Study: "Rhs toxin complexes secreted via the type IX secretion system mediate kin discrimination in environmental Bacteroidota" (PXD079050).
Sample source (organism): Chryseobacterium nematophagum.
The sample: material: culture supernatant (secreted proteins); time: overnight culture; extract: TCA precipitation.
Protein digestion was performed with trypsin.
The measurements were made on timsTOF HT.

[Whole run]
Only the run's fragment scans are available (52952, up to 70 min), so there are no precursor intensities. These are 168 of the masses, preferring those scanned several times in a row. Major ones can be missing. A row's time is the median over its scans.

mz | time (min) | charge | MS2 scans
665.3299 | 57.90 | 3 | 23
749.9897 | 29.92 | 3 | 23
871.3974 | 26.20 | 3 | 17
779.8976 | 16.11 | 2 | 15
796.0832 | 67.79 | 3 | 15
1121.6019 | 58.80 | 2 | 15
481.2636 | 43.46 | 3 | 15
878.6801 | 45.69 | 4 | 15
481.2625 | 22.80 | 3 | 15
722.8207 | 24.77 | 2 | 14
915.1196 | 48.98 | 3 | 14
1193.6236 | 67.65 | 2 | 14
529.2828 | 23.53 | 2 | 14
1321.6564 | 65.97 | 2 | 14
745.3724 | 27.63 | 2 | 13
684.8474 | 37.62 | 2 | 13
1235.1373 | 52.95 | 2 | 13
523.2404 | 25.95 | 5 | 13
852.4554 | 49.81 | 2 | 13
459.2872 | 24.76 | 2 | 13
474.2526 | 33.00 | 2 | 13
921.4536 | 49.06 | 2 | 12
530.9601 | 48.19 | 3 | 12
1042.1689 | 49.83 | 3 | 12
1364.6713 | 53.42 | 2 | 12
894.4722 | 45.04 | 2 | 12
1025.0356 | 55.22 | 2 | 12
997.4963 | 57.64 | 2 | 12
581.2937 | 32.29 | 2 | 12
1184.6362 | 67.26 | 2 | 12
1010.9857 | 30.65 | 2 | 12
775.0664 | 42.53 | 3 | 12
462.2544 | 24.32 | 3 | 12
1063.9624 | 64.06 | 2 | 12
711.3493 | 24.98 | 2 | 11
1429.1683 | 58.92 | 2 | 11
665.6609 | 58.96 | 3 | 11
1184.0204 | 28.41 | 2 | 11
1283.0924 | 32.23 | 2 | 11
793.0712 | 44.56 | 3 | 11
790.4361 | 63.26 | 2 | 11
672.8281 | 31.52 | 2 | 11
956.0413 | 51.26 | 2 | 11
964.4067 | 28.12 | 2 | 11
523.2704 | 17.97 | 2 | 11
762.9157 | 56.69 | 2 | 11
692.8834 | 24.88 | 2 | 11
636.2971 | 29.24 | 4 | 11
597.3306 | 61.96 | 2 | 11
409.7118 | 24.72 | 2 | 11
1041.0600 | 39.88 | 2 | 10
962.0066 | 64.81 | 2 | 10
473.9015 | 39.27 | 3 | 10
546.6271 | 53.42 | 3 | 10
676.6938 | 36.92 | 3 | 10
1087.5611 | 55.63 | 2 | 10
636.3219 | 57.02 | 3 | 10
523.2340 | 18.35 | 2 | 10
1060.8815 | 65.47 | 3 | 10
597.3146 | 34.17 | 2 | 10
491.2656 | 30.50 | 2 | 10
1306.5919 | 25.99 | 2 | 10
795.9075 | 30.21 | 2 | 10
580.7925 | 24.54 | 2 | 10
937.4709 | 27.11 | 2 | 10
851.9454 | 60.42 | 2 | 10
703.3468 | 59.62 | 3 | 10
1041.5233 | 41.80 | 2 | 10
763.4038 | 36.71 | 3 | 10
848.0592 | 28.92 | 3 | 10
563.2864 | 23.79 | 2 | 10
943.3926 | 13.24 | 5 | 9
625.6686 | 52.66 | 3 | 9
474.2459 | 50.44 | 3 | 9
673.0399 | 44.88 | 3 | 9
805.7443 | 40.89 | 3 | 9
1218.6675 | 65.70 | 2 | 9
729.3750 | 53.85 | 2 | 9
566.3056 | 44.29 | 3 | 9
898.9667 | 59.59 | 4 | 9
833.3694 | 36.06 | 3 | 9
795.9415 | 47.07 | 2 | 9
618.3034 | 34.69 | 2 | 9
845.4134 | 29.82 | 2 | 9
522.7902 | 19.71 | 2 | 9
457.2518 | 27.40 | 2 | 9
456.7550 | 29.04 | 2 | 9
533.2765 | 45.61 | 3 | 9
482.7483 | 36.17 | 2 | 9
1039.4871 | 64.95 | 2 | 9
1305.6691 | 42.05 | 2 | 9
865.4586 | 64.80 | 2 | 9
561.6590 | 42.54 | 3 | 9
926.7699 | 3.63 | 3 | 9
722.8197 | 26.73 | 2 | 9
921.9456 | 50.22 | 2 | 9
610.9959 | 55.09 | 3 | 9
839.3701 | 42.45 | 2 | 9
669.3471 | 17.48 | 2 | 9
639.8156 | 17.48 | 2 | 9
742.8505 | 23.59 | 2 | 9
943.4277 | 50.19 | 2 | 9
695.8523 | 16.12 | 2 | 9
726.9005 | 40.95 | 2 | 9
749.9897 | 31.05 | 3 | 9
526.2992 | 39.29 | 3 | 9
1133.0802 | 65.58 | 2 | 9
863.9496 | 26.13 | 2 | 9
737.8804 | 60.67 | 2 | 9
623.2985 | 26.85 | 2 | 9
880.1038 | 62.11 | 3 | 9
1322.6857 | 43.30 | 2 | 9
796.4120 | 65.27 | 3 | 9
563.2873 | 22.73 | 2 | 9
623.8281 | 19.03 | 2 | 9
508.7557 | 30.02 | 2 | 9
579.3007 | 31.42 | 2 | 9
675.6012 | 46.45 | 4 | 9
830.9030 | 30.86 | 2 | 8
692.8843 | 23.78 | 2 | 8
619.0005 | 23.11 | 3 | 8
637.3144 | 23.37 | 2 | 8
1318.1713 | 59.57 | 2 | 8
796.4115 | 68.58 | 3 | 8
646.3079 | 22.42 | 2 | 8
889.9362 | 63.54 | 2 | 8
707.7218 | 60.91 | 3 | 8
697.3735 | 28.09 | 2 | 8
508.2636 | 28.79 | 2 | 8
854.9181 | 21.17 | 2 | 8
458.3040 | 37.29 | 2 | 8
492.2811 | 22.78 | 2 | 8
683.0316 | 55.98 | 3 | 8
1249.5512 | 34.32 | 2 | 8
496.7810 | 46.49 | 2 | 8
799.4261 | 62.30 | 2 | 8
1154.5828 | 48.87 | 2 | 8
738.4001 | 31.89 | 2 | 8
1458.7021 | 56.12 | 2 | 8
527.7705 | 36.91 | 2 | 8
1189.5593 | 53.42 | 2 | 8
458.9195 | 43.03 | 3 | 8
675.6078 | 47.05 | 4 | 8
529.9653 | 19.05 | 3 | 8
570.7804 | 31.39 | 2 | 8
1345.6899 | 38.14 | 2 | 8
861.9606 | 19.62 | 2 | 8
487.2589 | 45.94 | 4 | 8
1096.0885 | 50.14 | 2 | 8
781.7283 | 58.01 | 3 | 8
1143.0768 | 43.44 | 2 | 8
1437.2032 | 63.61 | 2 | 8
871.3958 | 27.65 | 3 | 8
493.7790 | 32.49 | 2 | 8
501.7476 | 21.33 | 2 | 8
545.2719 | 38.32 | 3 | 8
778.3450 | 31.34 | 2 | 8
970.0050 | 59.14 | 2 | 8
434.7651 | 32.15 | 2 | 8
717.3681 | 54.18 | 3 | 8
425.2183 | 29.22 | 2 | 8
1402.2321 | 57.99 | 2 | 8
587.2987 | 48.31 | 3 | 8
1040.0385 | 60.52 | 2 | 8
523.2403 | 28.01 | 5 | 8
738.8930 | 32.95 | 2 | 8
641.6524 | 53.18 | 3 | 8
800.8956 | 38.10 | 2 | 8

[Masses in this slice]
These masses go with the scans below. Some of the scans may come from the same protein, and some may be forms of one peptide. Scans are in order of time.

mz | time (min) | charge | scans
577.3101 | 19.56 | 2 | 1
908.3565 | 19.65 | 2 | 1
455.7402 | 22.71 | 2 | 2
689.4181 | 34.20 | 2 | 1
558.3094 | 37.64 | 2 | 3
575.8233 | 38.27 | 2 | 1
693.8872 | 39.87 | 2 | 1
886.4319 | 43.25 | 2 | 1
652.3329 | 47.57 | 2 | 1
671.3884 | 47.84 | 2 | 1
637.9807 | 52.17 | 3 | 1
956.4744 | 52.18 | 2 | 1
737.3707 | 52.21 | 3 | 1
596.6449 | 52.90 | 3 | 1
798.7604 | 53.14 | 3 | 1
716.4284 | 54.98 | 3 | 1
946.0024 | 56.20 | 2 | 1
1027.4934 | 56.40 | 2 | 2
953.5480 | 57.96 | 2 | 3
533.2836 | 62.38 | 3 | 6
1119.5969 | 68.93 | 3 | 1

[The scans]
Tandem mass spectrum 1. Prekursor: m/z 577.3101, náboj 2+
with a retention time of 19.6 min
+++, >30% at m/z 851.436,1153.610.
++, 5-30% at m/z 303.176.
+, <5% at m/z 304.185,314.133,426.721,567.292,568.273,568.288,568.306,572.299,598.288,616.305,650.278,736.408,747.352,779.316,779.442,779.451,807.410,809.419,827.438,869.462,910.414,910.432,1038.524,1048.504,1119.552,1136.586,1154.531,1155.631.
Peaks accounted for: 1153.610 [precursor], 851.436 [b8], 303.176 [y2], 616.305 [y5], 869.462 [y7], 426.721 [y7-NH3^2+], 567.292 [internal-PRPTD], 598.288 [y5-H2O], 736.408 [b7], 314.133 [internal-PTD], 568.306 [precursor-H2O^2+]
ID: GNIPRPTDQR
ID confidence: 0.90
Other candidates: nothing close
Likely also present: NKYEDEINK [z=2] - 650.278 [b5], 747.352 [y6], 779.316 [b6], 910.414 [y7]

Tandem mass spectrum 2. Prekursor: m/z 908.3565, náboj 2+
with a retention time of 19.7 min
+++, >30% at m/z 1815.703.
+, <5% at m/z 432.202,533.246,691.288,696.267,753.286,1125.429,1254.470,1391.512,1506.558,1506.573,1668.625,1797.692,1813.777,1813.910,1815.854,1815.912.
Peaks accounted for: 1815.703 [precursor], 696.267 [y11^2+], 533.246 [y4], 753.286 [y12^2+], 432.202 [y3], 1254.470 [y10], 1391.512 [y11], 691.288 [b5], 1668.625 [y13], 1125.429 [y9]
ID: FYNHESC[+57.0215]GQC[+57.0215]TPC[+57.0215]R
ID confidence: 0.90
Other candidates: nothing close

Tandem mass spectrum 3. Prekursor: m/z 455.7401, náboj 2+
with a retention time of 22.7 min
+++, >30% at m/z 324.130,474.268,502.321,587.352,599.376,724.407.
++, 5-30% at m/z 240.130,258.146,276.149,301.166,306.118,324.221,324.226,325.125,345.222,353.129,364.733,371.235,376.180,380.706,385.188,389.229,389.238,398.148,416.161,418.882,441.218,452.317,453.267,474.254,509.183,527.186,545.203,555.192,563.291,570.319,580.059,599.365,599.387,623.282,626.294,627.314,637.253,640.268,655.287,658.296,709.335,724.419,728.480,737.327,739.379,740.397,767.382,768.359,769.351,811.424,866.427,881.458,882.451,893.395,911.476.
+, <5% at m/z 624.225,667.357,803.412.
Peaks accounted for: 587.352 [y5], 724.407 [y6], 474.268 [y4], 324.130 [b3], 345.222 [y3], 306.118 [b3-H2O], 389.229 [y7-H2O^2+], 623.282 [b6], 570.319 [y5-NH3]
ID: DAHIEGIR
ID confidence: 0.99
Other candidates: nothing close

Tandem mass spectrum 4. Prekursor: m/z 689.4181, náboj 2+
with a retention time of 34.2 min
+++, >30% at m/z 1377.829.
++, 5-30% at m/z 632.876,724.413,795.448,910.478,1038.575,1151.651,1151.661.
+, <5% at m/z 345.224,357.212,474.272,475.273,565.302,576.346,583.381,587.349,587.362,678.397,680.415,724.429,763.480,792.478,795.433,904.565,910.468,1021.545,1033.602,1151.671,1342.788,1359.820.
Compared with scan 3, this peptide measures about 467.36 Da heavier. Recurring here: scan 3's y3, y4, y5 and y6.
Peaks accounted for: 1377.829 [precursor], 1038.575 [y9], 910.478 [y8], 795.448 [y7], 724.413 [y6], 1151.651 [y10], 632.876 [y11^2+], 587.349 [y5], 1033.602 [b9], 583.381 [b5], 1021.545 [y9-NH3], 904.565 [b8], 680.415 [precursor-H2O^2+], 474.272 [y4], 345.224 [y3], 357.212 [internal-LKD]
ID: LLLKDAHIEGIR
ID confidence: 0.99
Other candidates: nothing close

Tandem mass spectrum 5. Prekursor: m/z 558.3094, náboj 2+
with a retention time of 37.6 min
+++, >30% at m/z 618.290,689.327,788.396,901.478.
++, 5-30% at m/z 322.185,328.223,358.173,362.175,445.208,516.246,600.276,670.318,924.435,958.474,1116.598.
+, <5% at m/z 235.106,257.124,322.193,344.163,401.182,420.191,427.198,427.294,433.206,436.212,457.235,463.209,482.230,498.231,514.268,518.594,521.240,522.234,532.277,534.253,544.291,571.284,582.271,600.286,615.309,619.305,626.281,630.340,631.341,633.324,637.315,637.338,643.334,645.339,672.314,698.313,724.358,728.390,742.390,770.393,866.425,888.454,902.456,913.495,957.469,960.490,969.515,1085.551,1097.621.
Peaks accounted for: no ion series assigned
ID: unknown

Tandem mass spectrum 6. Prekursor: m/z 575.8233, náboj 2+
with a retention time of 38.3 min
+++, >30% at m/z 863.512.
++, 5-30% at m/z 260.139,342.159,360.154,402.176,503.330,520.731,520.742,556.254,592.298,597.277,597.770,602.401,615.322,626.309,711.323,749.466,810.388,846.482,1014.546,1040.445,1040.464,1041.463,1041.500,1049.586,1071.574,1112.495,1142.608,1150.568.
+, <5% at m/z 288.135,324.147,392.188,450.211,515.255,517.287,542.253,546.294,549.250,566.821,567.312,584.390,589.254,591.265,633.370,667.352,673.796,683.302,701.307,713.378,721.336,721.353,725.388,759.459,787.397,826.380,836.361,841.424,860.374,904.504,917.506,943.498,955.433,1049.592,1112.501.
Peaks accounted for: 863.512 [y7], 749.466 [y6], 602.401 [y5], 503.330 [y4], 846.482 [y7-NH3], 260.139 [a2], 402.176 [b3], 288.135 [b2], 584.390 [y5-H2O], 567.312 [precursor-NH3^2+], 566.821 [precursor-H2O^2+], 549.250 [b4], 1049.592 [y8]
ID: TWNFVSLKR
ID confidence: 0.99
Other candidates: nothing close

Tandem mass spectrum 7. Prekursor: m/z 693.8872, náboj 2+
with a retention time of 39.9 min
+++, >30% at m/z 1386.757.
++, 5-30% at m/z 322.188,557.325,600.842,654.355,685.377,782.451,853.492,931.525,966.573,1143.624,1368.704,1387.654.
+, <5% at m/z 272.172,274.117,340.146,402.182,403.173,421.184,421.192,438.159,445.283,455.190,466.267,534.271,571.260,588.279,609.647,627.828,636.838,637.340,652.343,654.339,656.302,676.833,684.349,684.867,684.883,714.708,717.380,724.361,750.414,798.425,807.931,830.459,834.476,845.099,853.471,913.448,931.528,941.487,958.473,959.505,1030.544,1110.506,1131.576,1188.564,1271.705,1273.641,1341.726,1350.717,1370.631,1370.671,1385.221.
Peaks accounted for: 1386.757 [precursor], 654.355 [y6], 853.492 [y8], 782.451 [y7], 557.325 [y10^2+], 966.573 [y9], 685.377 [precursor-NH3^2+], 600.842 [y11^2+], 403.173 [b3-H2O], 534.271 [b4], 959.505 [b8], 830.459 [b7], 684.867 [precursor-H2O^2+], 637.340 [y6-NH3], 272.172 [y2], 274.117 [b2], 941.487 [b8-H2O], 421.184 [b3]
ID: WSFLAKPEGVPR
ID confidence: 0.99
Other candidates: nothing close

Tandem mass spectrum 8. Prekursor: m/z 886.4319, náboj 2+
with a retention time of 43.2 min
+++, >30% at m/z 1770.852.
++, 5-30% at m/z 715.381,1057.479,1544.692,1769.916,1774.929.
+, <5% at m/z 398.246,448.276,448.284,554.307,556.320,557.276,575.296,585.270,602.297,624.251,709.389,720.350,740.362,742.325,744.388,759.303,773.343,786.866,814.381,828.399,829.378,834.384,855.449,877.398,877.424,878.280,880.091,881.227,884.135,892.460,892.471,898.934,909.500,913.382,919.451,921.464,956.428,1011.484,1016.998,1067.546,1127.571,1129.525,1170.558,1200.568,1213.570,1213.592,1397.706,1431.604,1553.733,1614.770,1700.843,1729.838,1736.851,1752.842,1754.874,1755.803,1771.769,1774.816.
Peaks accounted for: 1057.479 [y8], 715.381 [b6], 602.297 [b5], 877.424 [precursor-H2O^2+], 1170.558 [y9], 585.270 [b5-NH3]
ID: KMDNIIPYYMDNVR
ID confidence: 0.60
Other candidates: LLGNC[+57.0215]SGC[+57.0215]SLNFSTLK picked at isotope +1 - 0.05

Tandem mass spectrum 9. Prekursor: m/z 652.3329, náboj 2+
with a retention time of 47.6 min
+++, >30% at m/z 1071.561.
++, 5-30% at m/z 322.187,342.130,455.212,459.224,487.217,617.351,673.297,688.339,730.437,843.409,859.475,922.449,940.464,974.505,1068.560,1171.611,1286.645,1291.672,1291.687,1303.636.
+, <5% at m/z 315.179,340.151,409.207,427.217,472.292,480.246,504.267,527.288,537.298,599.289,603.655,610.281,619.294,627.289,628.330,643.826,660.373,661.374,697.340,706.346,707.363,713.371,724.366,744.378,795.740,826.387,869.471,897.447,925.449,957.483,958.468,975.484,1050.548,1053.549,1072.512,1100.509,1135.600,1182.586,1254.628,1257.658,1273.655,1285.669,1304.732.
Peaks accounted for: 1071.561 [y9], 859.475 [y7], 974.505 [y8], 342.130 [internal-PDE], 617.351 [y5], 455.212 [internal-PDEI], 730.437 [y6], 504.267 [y4], 697.340 [internal-PDEILE], 1053.549 [y9-H2O], 957.483 [y8-NH3]
ID: MTPDEILEEVK
ID confidence: 0.99
Other candidates: nothing close

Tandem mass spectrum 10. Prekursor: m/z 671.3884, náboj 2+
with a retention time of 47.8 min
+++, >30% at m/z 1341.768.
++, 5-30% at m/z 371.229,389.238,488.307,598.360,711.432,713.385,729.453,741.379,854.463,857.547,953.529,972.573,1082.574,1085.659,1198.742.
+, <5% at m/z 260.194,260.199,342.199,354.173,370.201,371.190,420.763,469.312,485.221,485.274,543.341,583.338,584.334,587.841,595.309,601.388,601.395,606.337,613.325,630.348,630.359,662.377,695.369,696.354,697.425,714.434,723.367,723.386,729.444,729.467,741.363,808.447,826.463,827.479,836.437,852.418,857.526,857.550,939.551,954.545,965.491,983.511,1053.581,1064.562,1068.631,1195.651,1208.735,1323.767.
Peaks accounted for: 1341.768 [precursor], 741.379 [b7], 854.463 [b8], 1082.574 [b10], 389.238 [y3], 371.229 [y3-H2O], 713.385 [a7], 488.307 [y4], 953.529 [b9], 601.395 [y5], 662.377 [precursor-H2O^2+], 342.199 [internal-IVE], 260.199 [y2], 1195.651 [b11], 371.190 [b7^2+], 1064.562 [b10-H2O], 354.173 [b3-H2O], 723.386 [b7-H2O]
ID: KNEPKGSIVEIK
ID confidence: 0.90
Other candidates: nothing close

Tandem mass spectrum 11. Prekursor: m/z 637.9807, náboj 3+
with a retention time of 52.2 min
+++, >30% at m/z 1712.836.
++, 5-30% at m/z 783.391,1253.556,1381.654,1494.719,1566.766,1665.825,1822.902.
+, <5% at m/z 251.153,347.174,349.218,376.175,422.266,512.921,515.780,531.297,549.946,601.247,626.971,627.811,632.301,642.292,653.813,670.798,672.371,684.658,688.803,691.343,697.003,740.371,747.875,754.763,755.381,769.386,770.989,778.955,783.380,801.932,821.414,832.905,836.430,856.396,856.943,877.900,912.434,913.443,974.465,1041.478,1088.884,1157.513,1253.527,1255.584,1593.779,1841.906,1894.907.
Peaks accounted for: 1712.836 [y14], 1822.902 [y15-H2O], 1253.556 [y10], 783.391 [y13^2+], 1381.654 [y11], 1494.719 [y12], 740.371 [y6], 747.875 [y12^2+], 347.174 [b3], 912.434 [y15-NH3^2+], 531.297 [b5], 1041.478 [y8]
ID: AQFAIKPDWDSDMLFK
ID confidence: 0.90
Other candidates: nothing close

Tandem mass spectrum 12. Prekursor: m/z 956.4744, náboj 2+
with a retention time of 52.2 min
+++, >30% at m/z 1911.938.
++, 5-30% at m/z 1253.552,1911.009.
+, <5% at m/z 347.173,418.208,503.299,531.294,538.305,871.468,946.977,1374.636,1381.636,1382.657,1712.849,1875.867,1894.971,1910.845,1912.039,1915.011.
Same neutral mass as scan 11, at another charge and at about the same time. Shared peaks include that scan's b3, b5, y10, y11 and y14.
Peaks accounted for: 1911.938 [precursor], 1253.552 [y10], 418.208 [b4], 531.294 [b5], 1712.849 [y14], 1381.636 [y11], 538.305 [y4], 347.173 [b3], 871.468 [b8], 1374.636 [b12], 503.299 [a5]
ID: AQFAIKPDWDSDMLFK
ID confidence: 0.90
Other candidates: nothing close

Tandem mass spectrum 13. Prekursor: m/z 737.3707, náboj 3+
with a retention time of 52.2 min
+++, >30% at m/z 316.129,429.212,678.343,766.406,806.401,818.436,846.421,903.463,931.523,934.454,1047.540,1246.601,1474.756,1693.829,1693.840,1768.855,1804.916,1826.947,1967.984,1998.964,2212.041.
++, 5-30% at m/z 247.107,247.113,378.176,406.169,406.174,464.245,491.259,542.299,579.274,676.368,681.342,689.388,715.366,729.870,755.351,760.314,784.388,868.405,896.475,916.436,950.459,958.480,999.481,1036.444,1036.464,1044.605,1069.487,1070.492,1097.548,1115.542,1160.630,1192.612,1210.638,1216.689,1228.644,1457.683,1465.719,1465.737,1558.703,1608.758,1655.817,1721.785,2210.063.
Peaks accounted for: 1804.916 [y16], 1474.756 [y13], 818.436 [y7], 1967.984 [y17], 846.421 [y15^2+], 931.523 [y8], 766.406 [y14^2+], 378.176 [a5], 1216.689 [y11], 1044.605 [y9], 406.174 [b5], 1721.785 [b17], 689.388 [y6]
ID: GGGAYIC[+57.0215]GEETALLESLEGKR
ID confidence: 0.99
Other candidates: nothing close

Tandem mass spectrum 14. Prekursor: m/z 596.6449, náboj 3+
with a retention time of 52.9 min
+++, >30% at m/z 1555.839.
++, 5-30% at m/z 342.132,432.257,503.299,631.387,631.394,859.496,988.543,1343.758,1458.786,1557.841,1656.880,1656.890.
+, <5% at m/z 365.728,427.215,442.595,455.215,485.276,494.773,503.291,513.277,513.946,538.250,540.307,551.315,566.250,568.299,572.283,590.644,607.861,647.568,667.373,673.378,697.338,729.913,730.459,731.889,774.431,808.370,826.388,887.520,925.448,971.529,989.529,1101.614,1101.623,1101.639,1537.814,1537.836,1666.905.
Compared with scan 9, this peptide measures about 484.26 Da heavier. Moved by the same mass: scan 9's y4 to 988.543 (y9 here), y5 to 1101.623 (y10 here), y7 to 1343.758 (y12 here), y8 to 1458.786 (y13 here), y9 to 1555.839 (y14 here).
Peaks accounted for: 1555.839 [y14], 1458.786 [y13], 1656.880 [y15], 1343.758 [y12], 859.496 [y8], 631.387 [y6], 988.543 [y9], 432.257 [y4], 342.132 [internal-PDE], 607.861 [y11^2+], 697.338 [internal-PDEILE], 503.291 [y5], 1101.623 [y10], 455.215 [internal-PDEI], 730.459 [y7], 1537.814 [y14-H2O], 971.529 [y9-NH3], 568.299 [internal-PDEIL], 494.773 [y9^2+], 590.644 [precursor-H2O^3+], 485.276 [y5-H2O], 551.315 [y10^2+], 365.728 [y7^2+]
ID: MTPDEILEEVKASGLR
ID confidence: 0.99
Other candidates: nothing close

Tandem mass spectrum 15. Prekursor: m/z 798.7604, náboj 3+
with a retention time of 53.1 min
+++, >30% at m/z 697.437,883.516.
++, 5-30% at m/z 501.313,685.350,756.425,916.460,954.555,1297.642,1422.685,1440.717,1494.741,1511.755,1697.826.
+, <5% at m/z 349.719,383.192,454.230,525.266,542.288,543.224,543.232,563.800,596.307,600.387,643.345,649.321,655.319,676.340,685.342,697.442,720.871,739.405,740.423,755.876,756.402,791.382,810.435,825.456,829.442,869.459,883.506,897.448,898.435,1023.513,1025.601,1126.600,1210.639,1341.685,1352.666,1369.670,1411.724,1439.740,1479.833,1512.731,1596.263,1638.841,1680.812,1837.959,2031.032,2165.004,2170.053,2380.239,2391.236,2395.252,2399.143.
Peaks accounted for: 697.437 [y7], 883.516 [y8], 916.460 [b8], 954.555 [y9], 1511.755 [b15], 1440.717 [b14], 756.425 [b7], 501.313 [y5], 1697.826 [b16], 1494.741 [b15-NH3], 1422.685 [b14-H2O], 525.266 [b5-NH3], 1352.666 [b13-NH3], 600.387 [y6], 1369.670 [b13], 383.192 [internal-PLGD], 643.345 [b6], 1025.601 [y10], 1341.685 [a13], 1680.812 [b16-NH3], 739.405 [b7-NH3], 898.435 [b8-H2O], 720.871 [b14^2+], 676.340 [b13-H2O^2+], 1638.841 [y16], 454.230 [internal-PLGDA], 685.342 [b13^2+], 1126.600 [b10], 563.800 [b10^2+], 542.288 [b5]
ID: KIEGNTIC[+57.0215]PLGDAAAWPVAAAIR
ID confidence: 0.99
Other candidates: nothing close

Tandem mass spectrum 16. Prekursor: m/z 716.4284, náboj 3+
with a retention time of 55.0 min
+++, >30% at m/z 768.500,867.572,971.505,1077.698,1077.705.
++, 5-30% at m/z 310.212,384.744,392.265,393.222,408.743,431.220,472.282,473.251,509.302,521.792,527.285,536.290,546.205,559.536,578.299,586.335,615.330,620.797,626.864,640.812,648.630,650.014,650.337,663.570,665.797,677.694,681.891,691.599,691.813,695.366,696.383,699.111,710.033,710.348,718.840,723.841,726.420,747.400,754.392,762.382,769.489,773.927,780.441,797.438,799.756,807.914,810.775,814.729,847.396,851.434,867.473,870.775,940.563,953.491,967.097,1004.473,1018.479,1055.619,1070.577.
Peaks accounted for: 768.500 [y7], 867.572 [y8], 1077.705 [y10], 971.505 [b10], 953.491 [b10-H2O], 1070.577 [b11], 473.251 [b4], 586.335 [b5], 797.438 [b8], 310.212 [internal-VPI]
ID: LKAC[+57.0215]IPGGSSVPIVPANLLLK
ID confidence: 0.90
Other candidates: nothing close

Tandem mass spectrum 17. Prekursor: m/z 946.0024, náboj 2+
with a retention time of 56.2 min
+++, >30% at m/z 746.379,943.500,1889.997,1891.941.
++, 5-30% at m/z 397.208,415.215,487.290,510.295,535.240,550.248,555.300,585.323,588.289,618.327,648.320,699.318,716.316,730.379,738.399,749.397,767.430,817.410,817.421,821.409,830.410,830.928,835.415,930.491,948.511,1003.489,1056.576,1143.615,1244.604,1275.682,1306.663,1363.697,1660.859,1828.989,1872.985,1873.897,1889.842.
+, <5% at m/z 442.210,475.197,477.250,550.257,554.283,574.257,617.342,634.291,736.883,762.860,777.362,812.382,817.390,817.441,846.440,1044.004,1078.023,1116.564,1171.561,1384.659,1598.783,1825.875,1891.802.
Peaks accounted for: 943.500 [y8], 1143.615 [y10], 1363.697 [y12], 930.491 [b9-H2O], 817.410 [b8-H2O], 948.511 [b9], 415.215 [b4], 835.415 [b8], 397.208 [b4-H2O], 1660.859 [y15-H2O], 510.295 [b5-H2O], 730.379 [b7-H2O], 585.323 [b6], 1306.663 [y11], 830.928 [y15-H2O^2+], 1056.576 [y9], 846.440 [y7]
ID: LVDSIGYSLPVPVNDFR
ID confidence: 0.90
Other candidates: nothing close

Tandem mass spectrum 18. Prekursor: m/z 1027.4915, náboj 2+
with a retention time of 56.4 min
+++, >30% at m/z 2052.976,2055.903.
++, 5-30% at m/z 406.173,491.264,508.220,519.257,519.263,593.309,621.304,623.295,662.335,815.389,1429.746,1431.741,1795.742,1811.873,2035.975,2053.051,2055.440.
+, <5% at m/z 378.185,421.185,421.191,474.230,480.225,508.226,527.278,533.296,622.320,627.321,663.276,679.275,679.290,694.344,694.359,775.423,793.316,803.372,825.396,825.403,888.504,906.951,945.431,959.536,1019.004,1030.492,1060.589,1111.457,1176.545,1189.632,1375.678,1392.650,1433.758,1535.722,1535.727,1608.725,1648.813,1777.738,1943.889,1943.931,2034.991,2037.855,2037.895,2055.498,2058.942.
Compared with scan 13, this peptide measures about 156.12 Da lighter. Shared peaks include scan 13's b5. Shifted by that mass: that scan's y9 to 888.504 (y8 here), y11 to 1060.589 (y10 here), y16 to 1648.813 (y15 here), y17 to 1811.873 (y16 here).
Peaks accounted for: 1811.873 [y16], 491.264 [a6], 406.173 [b5], 662.335 [y6], 519.257 [b6], 533.296 [y5], 679.290 [b7], 775.423 [y7], 1189.632 [y11], 1535.727 [y14], 959.536 [y9], 1060.589 [y10], 1392.650 [b14], 888.504 [y8], 1648.813 [y15], 1608.725 [b16]
ID: GGGAYIC[+57.0215]GEETALLESLEGK
ID confidence: 0.99
Other candidates: nothing close
Likely also present: FIC[+57.0215]GGEESFGFMTGDFVR [z=2] - 421.191 [b3], 593.309 [y5], 793.316 [b7], 825.396 [y7], 1176.545 [y10], 1795.742 [y16]

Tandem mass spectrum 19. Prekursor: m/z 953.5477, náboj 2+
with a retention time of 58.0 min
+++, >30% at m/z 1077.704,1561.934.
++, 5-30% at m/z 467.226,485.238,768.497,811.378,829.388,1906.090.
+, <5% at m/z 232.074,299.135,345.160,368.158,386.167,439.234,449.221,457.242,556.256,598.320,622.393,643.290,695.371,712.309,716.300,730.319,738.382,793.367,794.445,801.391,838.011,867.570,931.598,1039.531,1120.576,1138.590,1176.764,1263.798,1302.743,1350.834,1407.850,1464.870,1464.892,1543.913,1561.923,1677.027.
Relative to scan 16, this peptide measures about 241.18 Da lighter. Shared peaks include scan 16's y7, y8 and y10. Moved by the same mass: that scan's b4 to 232.074 (b2 here), b5 to 345.160 (b3 here), b8 to 556.256 (b6 here), b10 to 730.319 (b8 here), b11 to 829.388 (b9 here).
Peaks accounted for: 1561.934 [y16], 1077.704 [y10], 768.497 [y7], 829.388 [b9], 1906.090 [precursor], 811.378 [b9-H2O], 485.238 [internal-PGGSSV], 867.570 [y8], 838.011 [y17^2+], 1138.590 [b12], 730.319 [b8], 643.290 [b7], 1543.913 [y16-H2O], 1176.764 [y11], 1263.798 [y12], 345.160 [b3], 801.391 [a9], 386.167 [internal-PGGSS], 712.309 [b8-H2O], 556.256 [b6], 299.135 [internal-PGGS], 232.074 [b2], 622.393 [internal-PANLLL], 1039.531 [b11], 1350.834 [y13], 1464.870 [y15], 1407.850 [y14], 1120.576 [b12-H2O]
ID: AC[+57.0215]IPGGSSVPIVPANLLLK
ID confidence: 0.99
Other candidates: nothing close

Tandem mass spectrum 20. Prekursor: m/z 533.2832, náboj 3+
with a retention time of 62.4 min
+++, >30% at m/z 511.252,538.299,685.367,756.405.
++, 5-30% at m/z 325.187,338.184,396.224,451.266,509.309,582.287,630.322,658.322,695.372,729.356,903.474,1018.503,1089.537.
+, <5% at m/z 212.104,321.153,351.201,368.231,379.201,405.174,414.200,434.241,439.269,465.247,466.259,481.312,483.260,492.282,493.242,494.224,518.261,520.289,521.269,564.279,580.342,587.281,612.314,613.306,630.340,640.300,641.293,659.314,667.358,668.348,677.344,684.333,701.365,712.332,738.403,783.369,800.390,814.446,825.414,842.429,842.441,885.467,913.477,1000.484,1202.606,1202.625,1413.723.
Peaks accounted for: no ion series assigned
ID: not identified

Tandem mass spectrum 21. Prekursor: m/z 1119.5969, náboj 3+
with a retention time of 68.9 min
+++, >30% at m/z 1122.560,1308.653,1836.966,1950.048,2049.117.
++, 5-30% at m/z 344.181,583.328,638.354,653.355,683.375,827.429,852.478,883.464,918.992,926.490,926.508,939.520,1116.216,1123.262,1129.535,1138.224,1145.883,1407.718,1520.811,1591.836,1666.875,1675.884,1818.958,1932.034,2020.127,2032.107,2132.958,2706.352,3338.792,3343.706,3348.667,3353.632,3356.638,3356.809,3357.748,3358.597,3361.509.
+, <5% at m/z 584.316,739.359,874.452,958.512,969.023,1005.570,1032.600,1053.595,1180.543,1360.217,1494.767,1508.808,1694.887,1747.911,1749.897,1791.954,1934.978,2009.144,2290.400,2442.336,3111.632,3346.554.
Peaks accounted for: 1308.653 [y12], 2049.117 [b19], 1950.048 [b18], 1836.966 [b17], 1407.718 [y13], 883.464 [b16^2+], 2032.107 [b19-NH3], 918.992 [b17^2+], 1932.034 [b18-H2O], 1591.836 [y15], 1818.958 [b17-H2O], 1520.811 [y14], 683.375 [b12^2+], 939.520 [b8], 874.452 [b16-H2O^2+], 1360.217 [b25^2+], 1694.887 [b15], 739.359 [y7], 1747.911 [b16-H2O], 1494.767 [b13]
ID: GLWERPTVVNNVESIAAIVPIMDITGAEYAK
ID confidence: 0.90
Other candidates: nothing close

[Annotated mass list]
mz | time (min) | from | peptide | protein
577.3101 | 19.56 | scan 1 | GNIPRPTDQR | TonB-dependent receptor (A0A3M7TKK6)
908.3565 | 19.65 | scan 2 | FYNHESC[+57.0215]GQC[+57.0215]TPC[+57.0215]R | nuoF
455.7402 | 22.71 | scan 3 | DAHIEGIR | nuoF
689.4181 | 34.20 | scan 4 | LLLKDAHIEGIR | nuoF
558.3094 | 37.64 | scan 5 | not assigned | -
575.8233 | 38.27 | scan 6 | TWNFVSLKR | SnoaL-like domain-containing protein (A0A3M7LCG9)
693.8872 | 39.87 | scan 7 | WSFLAKPEGVPR | nuoF
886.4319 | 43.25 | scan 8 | KMDNIIPYYMDNVR (uncertain) | TonB-dependent receptor (A0A3M7TKK6), if the peptide is right
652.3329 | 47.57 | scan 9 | MTPDEILEEVK | nuoF
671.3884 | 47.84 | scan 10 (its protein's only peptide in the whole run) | KNEPKGSIVEIK | Histidine kinase domain-containing protein (A0A3M7LCU7) (rests on one peptide)
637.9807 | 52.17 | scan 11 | AQFAIKPDWDSDMLFK | TonB-dependent receptor (A0A3M7TKK6)
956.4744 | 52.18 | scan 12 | AQFAIKPDWDSDMLFK | TonB-dependent receptor (A0A3M7TKK6)
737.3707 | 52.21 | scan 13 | GGGAYIC[+57.0215]GEETALLESLEGKR | nuoF
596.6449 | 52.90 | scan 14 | MTPDEILEEVKASGLR | nuoF
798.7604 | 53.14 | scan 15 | KIEGNTIC[+57.0215]PLGDAAAWPVAAAIR | nuoF
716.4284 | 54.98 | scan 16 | LKAC[+57.0215]IPGGSSVPIVPANLLLK | nuoF
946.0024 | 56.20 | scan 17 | LVDSIGYSLPVPVNDFR | TonB-dependent receptor (A0A3M7TKK6)
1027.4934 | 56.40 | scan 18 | GGGAYIC[+57.0215]GEETALLESLEGK | nuoF
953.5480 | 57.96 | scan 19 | AC[+57.0215]IPGGSSVPIVPANLLLK | nuoF
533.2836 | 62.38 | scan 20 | not assigned | -
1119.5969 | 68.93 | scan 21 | GLWERPTVVNNVESIAAIVPIMDITGAEYAK | nuoF

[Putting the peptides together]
- Scans 1, 11, 12 and 17: 3 peptides of TonB-dependent receptor (D1631_11300, A0A3M7TKK6). These scans cover residues 382-398, 460-475 and 594-603 of its 731 residues. Scan 8 may belong here too.
- Scans 2, 3, 4, 7, 9, 13, 14, 15, 16, 18, 19 and 21: 12 peptides of NADH-quinone oxidoreductase subunit F (nuoF, A0A3M7LEB7). These scans cover residues 5-16, 36-51, 64-75, 164-184, 198-228, 279-299, 348-361 and 393-415 of its 452 residues.